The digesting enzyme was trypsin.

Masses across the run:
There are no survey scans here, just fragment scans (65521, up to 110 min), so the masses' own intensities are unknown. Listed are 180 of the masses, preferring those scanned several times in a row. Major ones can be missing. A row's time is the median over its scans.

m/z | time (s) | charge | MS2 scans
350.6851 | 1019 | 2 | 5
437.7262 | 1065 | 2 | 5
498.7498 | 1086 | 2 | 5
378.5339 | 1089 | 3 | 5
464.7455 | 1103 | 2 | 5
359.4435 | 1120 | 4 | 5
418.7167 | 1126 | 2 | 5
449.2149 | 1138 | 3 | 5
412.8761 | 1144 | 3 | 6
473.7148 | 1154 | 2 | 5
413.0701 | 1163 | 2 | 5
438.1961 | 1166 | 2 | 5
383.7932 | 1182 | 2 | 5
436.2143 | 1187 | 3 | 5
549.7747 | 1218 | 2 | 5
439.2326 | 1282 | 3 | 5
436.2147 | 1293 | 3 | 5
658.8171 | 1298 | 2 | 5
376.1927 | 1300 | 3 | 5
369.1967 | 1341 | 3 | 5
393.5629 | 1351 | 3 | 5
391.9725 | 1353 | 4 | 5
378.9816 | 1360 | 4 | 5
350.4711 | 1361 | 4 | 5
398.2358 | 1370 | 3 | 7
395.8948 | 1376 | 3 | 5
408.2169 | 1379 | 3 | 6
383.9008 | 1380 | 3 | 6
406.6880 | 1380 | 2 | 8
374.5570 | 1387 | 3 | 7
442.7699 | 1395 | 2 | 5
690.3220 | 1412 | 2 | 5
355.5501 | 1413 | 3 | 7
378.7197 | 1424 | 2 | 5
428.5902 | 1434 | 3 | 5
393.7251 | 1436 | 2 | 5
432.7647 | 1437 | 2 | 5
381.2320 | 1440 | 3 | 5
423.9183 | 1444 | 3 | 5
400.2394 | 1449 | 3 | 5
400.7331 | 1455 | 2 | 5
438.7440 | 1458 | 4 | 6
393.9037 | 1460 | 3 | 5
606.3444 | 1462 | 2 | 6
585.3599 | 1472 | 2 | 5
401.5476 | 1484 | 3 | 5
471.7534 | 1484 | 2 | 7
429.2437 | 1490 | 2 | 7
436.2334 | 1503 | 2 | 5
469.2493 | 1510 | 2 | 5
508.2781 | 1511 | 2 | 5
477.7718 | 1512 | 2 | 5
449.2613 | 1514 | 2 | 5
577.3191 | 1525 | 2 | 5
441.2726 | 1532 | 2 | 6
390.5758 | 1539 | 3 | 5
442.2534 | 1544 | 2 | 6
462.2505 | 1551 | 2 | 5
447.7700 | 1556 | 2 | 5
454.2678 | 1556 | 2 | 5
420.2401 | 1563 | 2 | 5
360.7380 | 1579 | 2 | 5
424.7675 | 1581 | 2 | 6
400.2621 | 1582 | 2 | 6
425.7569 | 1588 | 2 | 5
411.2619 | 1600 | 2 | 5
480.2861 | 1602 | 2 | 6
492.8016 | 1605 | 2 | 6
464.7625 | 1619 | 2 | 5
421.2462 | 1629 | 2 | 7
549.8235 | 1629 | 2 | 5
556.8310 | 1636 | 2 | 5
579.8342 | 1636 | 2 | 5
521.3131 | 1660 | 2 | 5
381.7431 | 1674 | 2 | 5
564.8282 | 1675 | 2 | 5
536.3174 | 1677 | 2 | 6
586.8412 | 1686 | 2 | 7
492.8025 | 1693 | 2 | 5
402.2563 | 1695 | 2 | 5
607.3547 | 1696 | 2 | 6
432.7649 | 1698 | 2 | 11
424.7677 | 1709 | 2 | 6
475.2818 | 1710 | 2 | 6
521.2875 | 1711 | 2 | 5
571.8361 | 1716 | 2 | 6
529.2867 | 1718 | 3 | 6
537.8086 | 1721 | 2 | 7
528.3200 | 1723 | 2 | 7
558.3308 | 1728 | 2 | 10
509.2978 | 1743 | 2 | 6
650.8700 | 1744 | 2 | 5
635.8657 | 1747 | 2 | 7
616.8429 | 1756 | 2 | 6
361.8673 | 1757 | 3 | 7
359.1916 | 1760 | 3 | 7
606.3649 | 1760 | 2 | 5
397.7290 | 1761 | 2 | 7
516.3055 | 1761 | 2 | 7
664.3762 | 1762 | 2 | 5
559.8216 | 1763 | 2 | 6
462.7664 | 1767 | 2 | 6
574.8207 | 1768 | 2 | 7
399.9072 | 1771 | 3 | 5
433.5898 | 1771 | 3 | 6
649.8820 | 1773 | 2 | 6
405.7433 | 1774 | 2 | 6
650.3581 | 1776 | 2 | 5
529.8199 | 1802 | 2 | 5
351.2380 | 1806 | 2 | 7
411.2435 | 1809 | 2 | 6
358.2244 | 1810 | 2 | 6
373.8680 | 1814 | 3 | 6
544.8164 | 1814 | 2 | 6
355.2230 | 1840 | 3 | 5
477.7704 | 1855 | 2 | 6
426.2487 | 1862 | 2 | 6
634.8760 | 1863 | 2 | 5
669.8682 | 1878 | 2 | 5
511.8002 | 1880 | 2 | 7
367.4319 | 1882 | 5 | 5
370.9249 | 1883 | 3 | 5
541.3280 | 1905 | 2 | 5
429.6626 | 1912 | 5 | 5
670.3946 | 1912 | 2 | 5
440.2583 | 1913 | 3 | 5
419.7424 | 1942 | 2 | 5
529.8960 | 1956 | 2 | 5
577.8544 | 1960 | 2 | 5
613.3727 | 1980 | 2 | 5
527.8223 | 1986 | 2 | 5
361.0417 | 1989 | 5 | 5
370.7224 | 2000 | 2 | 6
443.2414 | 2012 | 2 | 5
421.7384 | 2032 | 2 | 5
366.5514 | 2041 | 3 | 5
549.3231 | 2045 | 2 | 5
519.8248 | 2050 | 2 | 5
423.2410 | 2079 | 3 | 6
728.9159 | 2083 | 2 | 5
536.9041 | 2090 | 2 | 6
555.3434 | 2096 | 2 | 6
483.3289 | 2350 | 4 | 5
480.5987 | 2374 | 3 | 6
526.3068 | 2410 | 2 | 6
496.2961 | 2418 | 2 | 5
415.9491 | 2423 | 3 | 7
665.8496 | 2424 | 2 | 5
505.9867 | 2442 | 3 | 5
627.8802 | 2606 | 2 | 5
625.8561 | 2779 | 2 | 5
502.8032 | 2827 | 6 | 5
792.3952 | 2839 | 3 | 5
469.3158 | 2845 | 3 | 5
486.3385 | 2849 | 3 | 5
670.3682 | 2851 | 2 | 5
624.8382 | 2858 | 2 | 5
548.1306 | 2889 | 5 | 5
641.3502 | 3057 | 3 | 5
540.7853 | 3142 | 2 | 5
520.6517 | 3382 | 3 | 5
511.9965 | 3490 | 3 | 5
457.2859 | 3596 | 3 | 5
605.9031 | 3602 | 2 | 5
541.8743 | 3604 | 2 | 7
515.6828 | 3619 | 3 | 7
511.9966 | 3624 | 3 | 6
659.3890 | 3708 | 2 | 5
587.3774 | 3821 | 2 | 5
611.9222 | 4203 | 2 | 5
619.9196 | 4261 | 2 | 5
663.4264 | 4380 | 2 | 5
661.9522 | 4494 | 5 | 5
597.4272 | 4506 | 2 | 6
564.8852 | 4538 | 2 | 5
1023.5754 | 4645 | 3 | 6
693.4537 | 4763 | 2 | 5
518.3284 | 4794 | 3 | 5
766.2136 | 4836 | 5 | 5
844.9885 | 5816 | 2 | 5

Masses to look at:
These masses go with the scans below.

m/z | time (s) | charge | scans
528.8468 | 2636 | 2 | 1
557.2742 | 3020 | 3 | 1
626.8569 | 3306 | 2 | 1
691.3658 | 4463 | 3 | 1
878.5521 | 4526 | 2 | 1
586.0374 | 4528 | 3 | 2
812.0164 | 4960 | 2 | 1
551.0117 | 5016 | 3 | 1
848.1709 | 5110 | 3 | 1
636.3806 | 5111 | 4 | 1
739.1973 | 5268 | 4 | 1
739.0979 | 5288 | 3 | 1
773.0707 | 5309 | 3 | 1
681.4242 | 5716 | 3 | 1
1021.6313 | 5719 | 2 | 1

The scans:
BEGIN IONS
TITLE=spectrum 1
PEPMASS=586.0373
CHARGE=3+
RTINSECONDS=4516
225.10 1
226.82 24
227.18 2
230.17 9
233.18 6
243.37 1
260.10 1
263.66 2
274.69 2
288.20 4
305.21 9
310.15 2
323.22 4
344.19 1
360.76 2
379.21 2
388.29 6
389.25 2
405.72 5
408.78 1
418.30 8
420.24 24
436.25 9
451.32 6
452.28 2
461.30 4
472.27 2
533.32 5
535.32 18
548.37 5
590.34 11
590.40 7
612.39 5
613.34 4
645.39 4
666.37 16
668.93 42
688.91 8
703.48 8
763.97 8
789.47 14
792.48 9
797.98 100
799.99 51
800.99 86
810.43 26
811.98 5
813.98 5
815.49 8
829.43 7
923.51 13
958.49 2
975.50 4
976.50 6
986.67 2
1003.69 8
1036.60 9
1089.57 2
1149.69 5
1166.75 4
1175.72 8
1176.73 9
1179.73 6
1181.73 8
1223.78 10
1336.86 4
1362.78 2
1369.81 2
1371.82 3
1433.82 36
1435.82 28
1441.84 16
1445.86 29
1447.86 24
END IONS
Identified fragments: 668.93 (y9++); 810.43 (b5); 420.24 (b1); 923.51 (b6); 590.34 (b3); 1223.78 (y8); 1036.60 (b7); 305.21 (whole tag); 703.48 (y3-NH3); 1003.69 (y6); 590.40 (y2-NH3); 612.39 (y8++); 533.32 (b2); 1149.69 (b8); 1166.75 (y7); 1336.86 (y9); 986.67 (y6-NH3); 360.76 (y3++); 408.78 (y4-NH3++)
Rank 1: [TMTpro]-DLGYGLLLK[TMTpro]R
Probability: 99%
Apparently also in the isolation window: [TMTpro]-MVMLFTNSHTIR, charge 3, m/z 585.32; its peaks: 288.20 (y2); 389.25 (y3); 535.32 (b2); 613.34 (y5); 666.37 (b3); 975.50 (y8)

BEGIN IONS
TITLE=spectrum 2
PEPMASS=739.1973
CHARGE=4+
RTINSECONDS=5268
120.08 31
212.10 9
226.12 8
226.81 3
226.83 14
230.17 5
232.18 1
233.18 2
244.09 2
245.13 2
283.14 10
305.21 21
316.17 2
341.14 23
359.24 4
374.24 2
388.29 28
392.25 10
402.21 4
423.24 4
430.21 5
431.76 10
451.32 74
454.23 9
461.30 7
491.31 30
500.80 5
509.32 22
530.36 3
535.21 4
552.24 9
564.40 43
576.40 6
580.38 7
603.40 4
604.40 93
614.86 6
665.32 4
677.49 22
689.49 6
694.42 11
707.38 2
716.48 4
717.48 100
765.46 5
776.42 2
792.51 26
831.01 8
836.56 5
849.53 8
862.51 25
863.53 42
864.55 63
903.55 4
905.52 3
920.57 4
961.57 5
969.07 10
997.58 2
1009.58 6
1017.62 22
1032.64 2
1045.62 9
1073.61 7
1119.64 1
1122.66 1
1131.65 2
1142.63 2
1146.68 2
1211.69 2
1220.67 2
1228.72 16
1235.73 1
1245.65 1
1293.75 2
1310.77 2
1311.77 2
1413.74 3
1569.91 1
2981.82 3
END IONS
Identified fragments: 717.48 (b4); 604.40 (b3); 451.32 (y1); 864.55 (b5); 564.40 (y2); 863.53 (b10++); 120.08 (F immonium); 491.31 (b2); 792.51 (y4); 862.51 (PANFK[TMTpro] internal); 341.14 (PQD internal); 677.49 (y3); 1017.62 (y6); 509.32 (y6++); 305.21 (whole tag); 1228.72 (y8); 694.42 (NFK[TMTpro] internal); 392.25 (b1); 283.14 (PAN internal); 969.07 (b12++); 212.10 (PN internal); 1045.62 (y13++); 454.23 (PQDL internal); 552.24 (PNPQD internal); 831.01 (y9++); 226.12 (PQ internal); 580.38 (FK[TMTpro] internal); 576.40 (a3); 689.49 (a4); 614.86 (y8++); 765.46 (ANFK[TMTpro] internal); 836.56 (a5); 961.57 (y11++); 430.21 (FPAN internal); 500.80 (y6-NH3++); 665.32 (PNPQDL internal); 920.57 (y5); 903.55 (y5-NH3); 530.36 (K[TMTpro]P internal); 1032.64 (b7); 245.13 (FP internal); 1211.69 (y8-NH3); 1293.75 (b9); 316.17 (FPA internal); 1146.68 (b8); 244.09 (QD internal)
Rank 1: [TMTpro]-SVLIFPANFK[TMTpro]PNPQDLIK[TMTpro]
Probability: 99%

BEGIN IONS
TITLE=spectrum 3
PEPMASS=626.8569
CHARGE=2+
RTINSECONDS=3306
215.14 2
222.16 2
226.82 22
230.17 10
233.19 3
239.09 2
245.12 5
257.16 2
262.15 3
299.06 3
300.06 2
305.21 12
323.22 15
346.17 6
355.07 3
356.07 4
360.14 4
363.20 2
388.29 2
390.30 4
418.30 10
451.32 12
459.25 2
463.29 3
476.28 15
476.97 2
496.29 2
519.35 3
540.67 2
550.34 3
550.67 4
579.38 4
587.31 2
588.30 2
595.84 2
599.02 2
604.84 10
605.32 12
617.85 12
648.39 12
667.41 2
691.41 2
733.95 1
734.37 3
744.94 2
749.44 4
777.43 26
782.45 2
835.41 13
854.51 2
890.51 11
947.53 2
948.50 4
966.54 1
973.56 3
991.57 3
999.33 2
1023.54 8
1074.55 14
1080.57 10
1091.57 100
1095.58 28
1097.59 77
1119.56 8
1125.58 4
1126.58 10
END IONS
Identified fragments: 777.43 (b4); 476.28 (y4); 835.41 (y7); 648.39 (b3); 617.85 (precursor-H2O++); 305.21 (whole tag); 605.32 (y5); 890.51 (b5); 418.30 (b1); 346.17 (y3-NH3); 245.12 (y2-NH3); 390.30 (a1); 749.44 (a4); 360.14 (TEE internal); 734.37 (y6); 519.35 (b2); 262.15 (y2); 973.56 (b6-H2O); 991.57 (b6); 363.20 (y3); 588.30 (y5-NH3); 587.31 (y5-H2O); 459.25 (y4-NH3)
Rank 1: [TMTpro]-LTEELTSR
Probability: 99%

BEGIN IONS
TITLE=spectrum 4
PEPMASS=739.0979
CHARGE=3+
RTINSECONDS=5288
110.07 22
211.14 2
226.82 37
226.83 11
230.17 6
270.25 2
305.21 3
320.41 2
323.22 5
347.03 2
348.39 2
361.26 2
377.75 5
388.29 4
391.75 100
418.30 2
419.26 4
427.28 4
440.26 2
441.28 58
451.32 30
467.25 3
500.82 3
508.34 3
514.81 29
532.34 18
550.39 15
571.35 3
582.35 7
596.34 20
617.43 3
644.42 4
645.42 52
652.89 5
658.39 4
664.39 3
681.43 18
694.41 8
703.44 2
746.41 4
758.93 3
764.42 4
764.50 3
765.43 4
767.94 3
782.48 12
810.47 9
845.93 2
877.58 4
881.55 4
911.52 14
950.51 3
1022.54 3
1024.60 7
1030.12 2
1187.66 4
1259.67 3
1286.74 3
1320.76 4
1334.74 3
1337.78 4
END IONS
Identified fragments: 391.75 (b4++); 441.28 (b5++); 645.42 (b3); 451.32 (y1); 514.81 (b6++); 110.07 (H immonium); 596.34 (b7++); 532.34 (b2); 681.43 (y3); 550.39 (y2); 911.52 (y5); 782.48 (b4); 810.47 (y4); 694.41 (b9-H2O++); 1024.60 (y6); 652.89 (b8++); 419.26 (b1); 881.55 (b5); 1187.66 (y7); 1334.74 (y8); 758.93 (b10-H2O++); 617.43 (a3); 305.21 (whole tag)
Rank 1: [TMTpro]-NLIHVFYLTEMVK[TMTpro]
Probability: 99%

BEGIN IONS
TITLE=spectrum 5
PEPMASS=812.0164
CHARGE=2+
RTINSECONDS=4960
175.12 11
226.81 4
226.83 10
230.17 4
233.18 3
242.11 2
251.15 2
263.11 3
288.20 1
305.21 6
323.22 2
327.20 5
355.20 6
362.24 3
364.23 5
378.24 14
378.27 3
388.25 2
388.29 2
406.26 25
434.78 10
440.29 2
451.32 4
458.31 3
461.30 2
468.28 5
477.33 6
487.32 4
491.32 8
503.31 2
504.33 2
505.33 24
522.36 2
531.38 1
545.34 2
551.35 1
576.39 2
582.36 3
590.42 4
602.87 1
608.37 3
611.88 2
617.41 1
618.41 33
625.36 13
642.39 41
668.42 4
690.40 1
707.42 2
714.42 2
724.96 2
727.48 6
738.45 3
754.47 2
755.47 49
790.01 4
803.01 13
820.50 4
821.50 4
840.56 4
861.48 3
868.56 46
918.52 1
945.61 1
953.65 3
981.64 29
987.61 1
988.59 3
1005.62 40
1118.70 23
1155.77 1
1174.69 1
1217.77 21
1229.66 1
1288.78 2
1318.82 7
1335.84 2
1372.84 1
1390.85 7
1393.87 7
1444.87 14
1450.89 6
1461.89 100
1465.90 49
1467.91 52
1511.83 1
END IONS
Identified fragments: 755.47 (b4); 868.56 (b5); 642.39 (y6); 1005.62 (y9); 618.41 (b3); 981.64 (b6); 406.26 (b1); 505.33 (b2); 1118.70 (y10); 1217.77 (y11); 378.24 (y7++); 625.36 (y6-NH3); 803.01 (precursor-H2O++); 175.12 (y1); 434.78 (y8++); 491.32 (b6++); 355.20 (IPSG internal); 305.21 (whole tag); 477.33 (a2); 727.48 (a4); 364.23 (LHL internal); 468.28 (PSGIL internal); 487.32 (b2-H2O); 840.56 (a5); 668.42 (b10++); 590.42 (a3); 458.31 (y4); 738.45 (y7-NH3); 378.27 (a1); 953.65 (a6); 988.59 (y9-NH3); 545.34 (y5); 242.11 (PSG internal); 1335.84 (b10); 611.88 (b9++); 724.96 (b11++); 251.15 (LH internal); 503.31 (y9++); 288.20 (y2); 602.87 (b9-H2O++); 987.61 (y9-H2O)
Rank 1: [TMTpro]-TVLHLIPSGILR
Probability: 99%

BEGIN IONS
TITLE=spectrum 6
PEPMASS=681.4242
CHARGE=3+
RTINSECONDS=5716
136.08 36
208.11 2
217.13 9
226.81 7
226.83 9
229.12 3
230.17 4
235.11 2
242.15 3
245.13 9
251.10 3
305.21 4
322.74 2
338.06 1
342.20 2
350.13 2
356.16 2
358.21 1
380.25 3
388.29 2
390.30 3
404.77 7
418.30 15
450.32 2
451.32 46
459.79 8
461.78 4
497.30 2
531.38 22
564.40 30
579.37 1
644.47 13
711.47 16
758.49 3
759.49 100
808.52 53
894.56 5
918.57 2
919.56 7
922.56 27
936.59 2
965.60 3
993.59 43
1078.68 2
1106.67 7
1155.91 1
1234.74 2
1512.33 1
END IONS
Identified fragments: 759.49 (b4); 808.52 (y4); 451.32 (y1); 993.59 (b6); 136.08 (Y immonium); 564.40 (y2); 922.56 (b5); 531.38 (b2); 711.47 (y3); 418.30 (b1); 644.47 (b3); 217.13 (PF-CO internal); 245.13 (PF internal); 404.77 (y4++); 1106.67 (b7); 919.56 (y5-NH3); 894.56 (a5); 305.21 (whole tag); 390.30 (a1); 242.15 (IQ internal); 965.60 (a6); 229.12 (LD internal); 1234.74 (b8); 936.59 (y5); 342.20 (LLD internal); 1078.68 (a7); 235.11 (YA internal); 350.13 (DYA internal); 358.21 (PFL internal)
Rank 1: [TMTpro]-LLLDYAIQPFLK[TMTpro]
Probability: 99%

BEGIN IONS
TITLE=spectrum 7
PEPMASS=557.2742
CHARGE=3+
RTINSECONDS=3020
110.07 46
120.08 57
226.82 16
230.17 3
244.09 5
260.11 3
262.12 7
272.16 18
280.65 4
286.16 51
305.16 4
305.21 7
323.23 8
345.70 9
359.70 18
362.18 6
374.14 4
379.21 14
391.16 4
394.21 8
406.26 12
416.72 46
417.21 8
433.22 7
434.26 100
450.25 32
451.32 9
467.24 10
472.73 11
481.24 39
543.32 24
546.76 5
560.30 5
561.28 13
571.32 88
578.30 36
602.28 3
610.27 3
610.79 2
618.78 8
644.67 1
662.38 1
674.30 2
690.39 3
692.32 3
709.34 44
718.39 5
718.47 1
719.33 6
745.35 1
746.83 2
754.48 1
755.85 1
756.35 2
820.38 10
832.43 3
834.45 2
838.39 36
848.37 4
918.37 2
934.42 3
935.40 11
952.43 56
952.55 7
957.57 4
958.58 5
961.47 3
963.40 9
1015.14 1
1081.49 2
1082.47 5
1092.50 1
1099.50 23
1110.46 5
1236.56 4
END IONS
Identified fragments: 434.26 (b1); 571.32 (b2); 120.08 (F immonium); 952.43 (y8); 286.16 (b2++); 416.72 (b4++); 110.07 (H immonium); 709.34 (y6); 481.24 (b5++); 578.30 (y5); 838.39 (y7); 450.25 (y4); 543.32 (a2); 1099.50 (y9); 359.70 (b3++); 379.21 (y3); 561.28 (y5-NH3); 406.26 (a1); 935.40 (y8-NH3); 472.73 (b5-NH3++); 820.38 (y7-H2O); 618.78 (y10++); 433.22 (y4-NH3); 305.21 (whole tag); 262.12 (FN internal); 362.18 (y3-NH3); 1082.47 (y9-NH3); 546.76 (b6++); 718.39 (b3); 244.09 (NE internal); 305.16 (y2-NH3); 391.16 (FNE internal); 1236.56 (y10); 692.32 (y6-NH3); 690.39 (a3); 934.42 (y8-H2O); 260.11 (MQ internal); 610.27 (y10-NH3++); 961.47 (b5); 602.28 (b7-NH3++); 832.43 (b4); 610.79 (b7++); 1081.49 (y9-H2O); 1092.50 (b6)
Rank 1: [TMTpro]-EHFNEMQAGFR
Probability: 99%

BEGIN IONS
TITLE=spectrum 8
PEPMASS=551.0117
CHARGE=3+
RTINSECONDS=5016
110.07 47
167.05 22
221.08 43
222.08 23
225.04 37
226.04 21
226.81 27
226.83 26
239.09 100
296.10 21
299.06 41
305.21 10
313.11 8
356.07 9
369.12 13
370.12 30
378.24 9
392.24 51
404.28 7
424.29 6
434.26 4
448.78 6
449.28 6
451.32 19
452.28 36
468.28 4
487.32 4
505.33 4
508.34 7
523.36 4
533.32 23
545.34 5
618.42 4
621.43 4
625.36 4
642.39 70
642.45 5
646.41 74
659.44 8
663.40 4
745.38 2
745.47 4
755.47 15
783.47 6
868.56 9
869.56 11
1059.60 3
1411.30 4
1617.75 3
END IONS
Compared with scan 5, the neutral mass is about 28.00 Da heavier. Shared peaks include scan 5's y5, y6 and y7++. Shifted by that mass: that scan's b1 to 434.26, b2 to 533.32, b3 to 646.41, b4 to 783.47.
Identified fragments: 646.41 (b3); 642.39 (y6); 392.24 (b4++); 110.07 (H immonium); 533.32 (b2); 755.47 (y7); 305.21 (whole tag); 868.56 (y8); 378.24 (y7++); 449.28 (b5++ isotope); 783.47 (b4); 448.78 (b5++); 545.34 (y5); 618.42 (a3); 625.36 (y6-NH3); 468.28 (PSGIL internal); 434.26 (b1)
Rank 1: [TMTpro]-T[Formyl]VLHLIPSGILR
Probability: 90%

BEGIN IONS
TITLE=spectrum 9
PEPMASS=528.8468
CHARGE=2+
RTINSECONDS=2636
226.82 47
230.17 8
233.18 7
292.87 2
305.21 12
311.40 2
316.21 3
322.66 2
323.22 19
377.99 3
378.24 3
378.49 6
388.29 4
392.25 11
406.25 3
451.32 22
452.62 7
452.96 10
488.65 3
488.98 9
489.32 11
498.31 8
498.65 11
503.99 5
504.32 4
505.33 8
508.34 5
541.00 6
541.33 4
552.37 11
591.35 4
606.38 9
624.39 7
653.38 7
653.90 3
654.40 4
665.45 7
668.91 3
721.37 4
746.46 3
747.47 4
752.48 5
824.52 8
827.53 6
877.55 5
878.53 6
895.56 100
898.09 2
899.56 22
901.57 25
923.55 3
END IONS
Identified fragments: none
Rank 1: unassigned

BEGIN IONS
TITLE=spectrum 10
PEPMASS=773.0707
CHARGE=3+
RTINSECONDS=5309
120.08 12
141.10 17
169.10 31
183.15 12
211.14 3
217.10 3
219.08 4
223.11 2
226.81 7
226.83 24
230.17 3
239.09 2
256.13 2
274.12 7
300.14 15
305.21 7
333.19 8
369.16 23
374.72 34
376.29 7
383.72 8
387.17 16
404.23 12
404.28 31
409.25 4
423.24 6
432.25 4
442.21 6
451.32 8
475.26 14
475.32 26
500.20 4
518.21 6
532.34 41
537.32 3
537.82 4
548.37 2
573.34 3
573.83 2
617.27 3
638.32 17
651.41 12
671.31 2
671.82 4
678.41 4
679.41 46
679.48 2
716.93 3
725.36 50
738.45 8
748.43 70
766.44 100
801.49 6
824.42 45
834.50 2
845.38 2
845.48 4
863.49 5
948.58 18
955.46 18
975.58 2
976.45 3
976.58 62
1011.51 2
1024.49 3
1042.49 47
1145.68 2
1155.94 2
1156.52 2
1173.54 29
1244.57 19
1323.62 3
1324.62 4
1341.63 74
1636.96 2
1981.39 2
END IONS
Identified fragments: 766.44 (b5); 1341.63 (y13); 748.43 (b5-H2O); 976.58 (b7); 725.36 (y7); 1042.49 (y10); 679.41 (b4); 824.42 (y8); 532.34 (b3); 404.28 (b1); 169.10 (PA internal); 1173.54 (y11); 475.32 (b2); 1244.57 (y12); 955.46 (y9); 948.58 (a7); 638.32 (y6); 141.10 (PA-CO internal); 387.17 (PAMS internal); 300.14 (PAM internal); 475.26 (y5); 183.15 (PI-CO internal); 651.41 (a4); 404.23 (y4); 120.08 (F immonium); 738.45 (a5); 333.19 (y3); 305.21 (whole tag); 376.29 (a1); 518.21 (PAMSM internal); 863.49 (b6); 1324.62 (y13-H2O isotope); 845.48 (b6-H2O); 219.08 (MS internal); 671.82 (y13++ isotope); 1323.62 (y13-H2O); 211.14 (PI internal); 617.27 (PAMSMV internal); 1024.49 (y10-H2O); 671.31 (y13++)
Rank 1: [TMTpro]-VAGFSPIPAMSMVSYAAGTR
Probability: 99%

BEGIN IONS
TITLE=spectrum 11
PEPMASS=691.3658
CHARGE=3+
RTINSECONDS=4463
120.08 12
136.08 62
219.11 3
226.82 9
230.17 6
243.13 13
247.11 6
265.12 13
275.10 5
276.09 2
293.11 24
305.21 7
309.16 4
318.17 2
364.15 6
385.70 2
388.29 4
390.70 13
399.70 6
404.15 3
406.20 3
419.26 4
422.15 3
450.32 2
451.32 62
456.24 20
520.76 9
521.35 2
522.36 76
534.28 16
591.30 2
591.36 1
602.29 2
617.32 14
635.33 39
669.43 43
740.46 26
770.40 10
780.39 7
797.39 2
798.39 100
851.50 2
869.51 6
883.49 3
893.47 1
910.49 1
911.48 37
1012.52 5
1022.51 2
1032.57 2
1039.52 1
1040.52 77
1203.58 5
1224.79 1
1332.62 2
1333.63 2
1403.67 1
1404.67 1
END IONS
Identified fragments: 798.39 (b4); 1040.52 (b6); 522.36 (y2); 136.08 (Y immonium); 451.32 (y1); 669.43 (y3); 635.33 (b3); 911.48 (b5); 740.46 (y4); 293.11 (EY internal); 534.28 (b2); 617.32 (b3-H2O); 265.12 (TY internal); 243.13 (LE internal); 120.08 (F immonium); 770.40 (a4); 780.39 (b4-H2O); 305.21 (whole tag); 869.51 (y5); 247.11 (TY-H2O internal); 364.15 (YEA internal); 275.10 (EY-H2O internal); 1012.52 (a6); 1203.58 (b7); 419.26 (b1); 406.20 (YLE internal); 883.49 (a5); 219.11 (AF internal); 404.15 (EYE-H2O internal); 422.15 (EYE internal); 1022.51 (b6-H2O); 851.50 (y5-H2O); 1333.63 (b8 isotope); 1032.57 (y6); 1332.62 (b8); 1404.67 (b9 isotope); 893.47 (b5-H2O); 1403.67 (b9)
Rank 1: [TMTpro]-NDTYLEYEAFAK[TMTpro]
Probability: 99%

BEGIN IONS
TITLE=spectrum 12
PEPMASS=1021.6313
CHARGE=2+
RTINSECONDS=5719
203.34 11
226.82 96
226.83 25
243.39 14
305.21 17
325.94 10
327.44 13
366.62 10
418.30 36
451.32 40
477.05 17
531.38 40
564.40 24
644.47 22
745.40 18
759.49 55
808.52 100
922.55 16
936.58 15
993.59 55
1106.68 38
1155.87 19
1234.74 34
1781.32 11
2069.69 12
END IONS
Same neutral mass as scan 6, in a different charge state and at about the same time. Recurring here: scan 6's b5, b6, b7, b8, y1, y2, y4 and y5.
Identified fragments: 808.52 (y4); 993.59 (b6); 759.49 (b4); 451.32 (y1); 531.38 (b2); 1106.68 (b7); 418.30 (b1); 1234.74 (b8); 564.40 (y2); 644.47 (b3); 305.21 (whole tag); 922.55 (b5); 936.58 (y5)
Rank 1: [TMTpro]-LLLDYAIQPFLK[TMTpro]
Probability: 99%

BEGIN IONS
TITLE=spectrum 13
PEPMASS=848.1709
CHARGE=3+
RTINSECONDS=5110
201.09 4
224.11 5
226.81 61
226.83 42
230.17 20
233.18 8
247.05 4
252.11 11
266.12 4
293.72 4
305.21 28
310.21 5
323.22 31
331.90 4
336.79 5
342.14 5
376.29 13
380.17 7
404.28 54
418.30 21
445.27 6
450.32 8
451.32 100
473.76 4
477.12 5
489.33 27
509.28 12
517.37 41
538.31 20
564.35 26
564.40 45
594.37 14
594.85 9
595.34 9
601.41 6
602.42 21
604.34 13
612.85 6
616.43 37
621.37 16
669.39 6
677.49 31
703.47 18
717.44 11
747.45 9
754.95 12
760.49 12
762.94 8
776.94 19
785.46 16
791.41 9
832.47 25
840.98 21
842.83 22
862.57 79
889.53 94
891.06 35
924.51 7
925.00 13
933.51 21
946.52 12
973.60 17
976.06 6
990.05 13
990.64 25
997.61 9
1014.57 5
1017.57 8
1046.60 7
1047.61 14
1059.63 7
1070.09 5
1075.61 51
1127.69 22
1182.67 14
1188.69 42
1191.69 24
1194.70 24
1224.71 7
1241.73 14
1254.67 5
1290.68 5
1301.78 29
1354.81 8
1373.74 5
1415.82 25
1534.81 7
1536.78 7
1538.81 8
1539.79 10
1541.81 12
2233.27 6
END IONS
Identified fragments: 451.32 (y1); 889.53 (b6); 862.57 (y5); 404.28 (b1); 1075.61 (b7); 564.40 (y2); 1188.69 (b8); 517.37 (b2); 616.43 (b3); 677.49 (y3); 1301.78 (b9); 305.21 (whole tag); 564.35 (y7++); 1415.82 (b10); 1127.69 (y7); 933.51 (b14++); 840.98 (b12++); 776.94 (b11++); 703.47 (b4); 973.60 (y6-NH3); 621.37 (y8++); 1047.61 (a7); 1241.73 (y8); 376.29 (a1); 925.00 (b14-NH3++); 990.05 (b15++); 760.49 (b5); 252.11 (NH internal); 1354.81 (y9); 1046.60 (b16++); 1224.71 (y8-NH3); 924.51 (b14-H2O++); 380.17 (NHQ internal); 612.85 (y8-NH3++); 669.39 (y9-NH3++); 224.11 (NH-CO internal); 266.12 (HQ internal)
Rank 1: [TMTpro]-VIVSGEWLLNHQGQLIK[TMTpro]
Probability: 99%

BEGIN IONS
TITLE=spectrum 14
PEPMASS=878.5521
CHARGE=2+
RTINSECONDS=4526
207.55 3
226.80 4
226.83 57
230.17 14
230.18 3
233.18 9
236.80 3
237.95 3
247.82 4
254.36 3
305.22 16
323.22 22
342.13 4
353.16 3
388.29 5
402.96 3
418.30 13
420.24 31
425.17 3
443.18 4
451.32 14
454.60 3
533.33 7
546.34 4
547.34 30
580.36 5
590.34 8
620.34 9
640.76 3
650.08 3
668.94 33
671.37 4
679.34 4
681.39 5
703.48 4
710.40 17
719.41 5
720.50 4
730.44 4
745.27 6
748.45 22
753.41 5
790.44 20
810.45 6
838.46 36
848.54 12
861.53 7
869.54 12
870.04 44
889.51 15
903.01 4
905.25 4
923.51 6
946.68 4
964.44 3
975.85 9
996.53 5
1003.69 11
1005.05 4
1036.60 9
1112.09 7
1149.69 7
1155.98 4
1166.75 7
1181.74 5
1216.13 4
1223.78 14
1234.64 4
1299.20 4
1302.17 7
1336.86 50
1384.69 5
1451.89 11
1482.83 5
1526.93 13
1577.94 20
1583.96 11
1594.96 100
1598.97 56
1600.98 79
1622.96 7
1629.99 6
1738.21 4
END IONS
Same neutral mass as scan 1, at another charge and at about the same time. The peaks in common include that scan's b6, b7, b8, y6, y7, y8, y9 and y9++.
Identified fragments: 1336.86 (y9); 870.04 (precursor-NH3++); 668.94 (y9++); 420.24 (b1); 305.22 (whole tag); 1223.78 (y8); 869.54 (precursor-H2O++); 1003.69 (y6); 1036.60 (b7); 590.34 (b3); 1166.75 (y7); 1149.69 (b8); 533.33 (b2); 923.51 (b6); 753.41 (b4); 720.50 (y3); 703.48 (y3-NH3)
Rank 1: [TMTpro]-DLGYGLLLK[TMTpro]R
Probability: 99%
Apparently also in the isolation window: [TMTpro]-EWVAVYYDNPDETPAEK[TMTpro], charge 3, m/z 878.78; its peaks: 451.32 (y1); 580.36 (y2); 620.34 (b2); 719.41 (b3); 748.45 (y4); 790.44 (b4); 889.51 (b5)

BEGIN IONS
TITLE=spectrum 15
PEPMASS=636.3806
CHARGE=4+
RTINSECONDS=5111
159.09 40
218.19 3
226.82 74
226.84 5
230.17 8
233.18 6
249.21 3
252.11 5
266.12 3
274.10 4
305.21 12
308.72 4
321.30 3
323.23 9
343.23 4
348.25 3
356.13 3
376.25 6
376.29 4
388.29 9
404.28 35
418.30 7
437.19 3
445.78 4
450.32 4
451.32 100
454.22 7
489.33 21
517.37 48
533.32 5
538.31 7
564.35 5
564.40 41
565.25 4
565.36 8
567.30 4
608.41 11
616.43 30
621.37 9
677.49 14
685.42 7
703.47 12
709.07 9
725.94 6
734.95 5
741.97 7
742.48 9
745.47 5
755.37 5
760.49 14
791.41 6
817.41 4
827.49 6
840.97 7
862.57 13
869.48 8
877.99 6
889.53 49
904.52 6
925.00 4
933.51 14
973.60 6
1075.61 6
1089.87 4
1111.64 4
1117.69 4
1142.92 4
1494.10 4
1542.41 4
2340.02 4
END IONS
Same neutral mass as scan 13, in a different charge state and at about the same time. Recurring here: that scan's b12++, b14++, y1, y2, y3, y5, y7++ and y8++.
Identified fragments: 451.32 (y1); 889.53 (b6); 517.37 (b2); 564.40 (y2); 159.09 (W immonium); 404.28 (b1); 616.43 (b3); 677.49 (y3); 933.51 (b14++); 760.49 (b5); 862.57 (y5); 305.21 (whole tag); 703.47 (b4); 742.48 (b5-H2O); 621.37 (y8++); 869.48 (b13++); 840.97 (b12++); 827.49 (y11++); 1075.61 (b7); 973.60 (y6-NH3); 725.94 (y10-NH3++); 564.35 (y7++); 252.11 (NH internal); 925.00 (b14-NH3++); 376.29 (a1); 274.10 (SGE internal); 266.12 (HQ internal); 437.19 (NHQG internal)
Rank 1: [TMTpro]-VIVSGEWLLNHQGQLIK[TMTpro]
Probability: 99%

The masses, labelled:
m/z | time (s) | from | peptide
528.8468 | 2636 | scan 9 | unknown
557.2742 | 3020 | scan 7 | [TMTpro]-EHFNEMQAGFR
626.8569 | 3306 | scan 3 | [TMTpro]-LTEELTSR
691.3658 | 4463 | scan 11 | [TMTpro]-NDTYLEYEAFAK[TMTpro]
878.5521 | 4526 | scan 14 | [TMTpro]-DLGYGLLLK[TMTpro]R
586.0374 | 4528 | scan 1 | [TMTpro]-DLGYGLLLK[TMTpro]R
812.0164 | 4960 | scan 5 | [TMTpro]-TVLHLIPSGILR
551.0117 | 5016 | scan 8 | [TMTpro]-T[Formyl]VLHLIPSGILR
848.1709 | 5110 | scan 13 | [TMTpro]-VIVSGEWLLNHQGQLIK[TMTpro]
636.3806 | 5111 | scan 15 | [TMTpro]-VIVSGEWLLNHQGQLIK[TMTpro]
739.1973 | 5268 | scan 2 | [TMTpro]-SVLIFPANFK[TMTpro]PNPQDLIK[TMTpro]
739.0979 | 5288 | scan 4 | [TMTpro]-NLIHVFYLTEMVK[TMTpro]
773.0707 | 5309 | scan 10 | [TMTpro]-VAGFSPIPAMSMVSYAAGTR
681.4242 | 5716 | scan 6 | [TMTpro]-LLLDYAIQPFLK[TMTpro]
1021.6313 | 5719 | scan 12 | [TMTpro]-LLLDYAIQPFLK[TMTpro]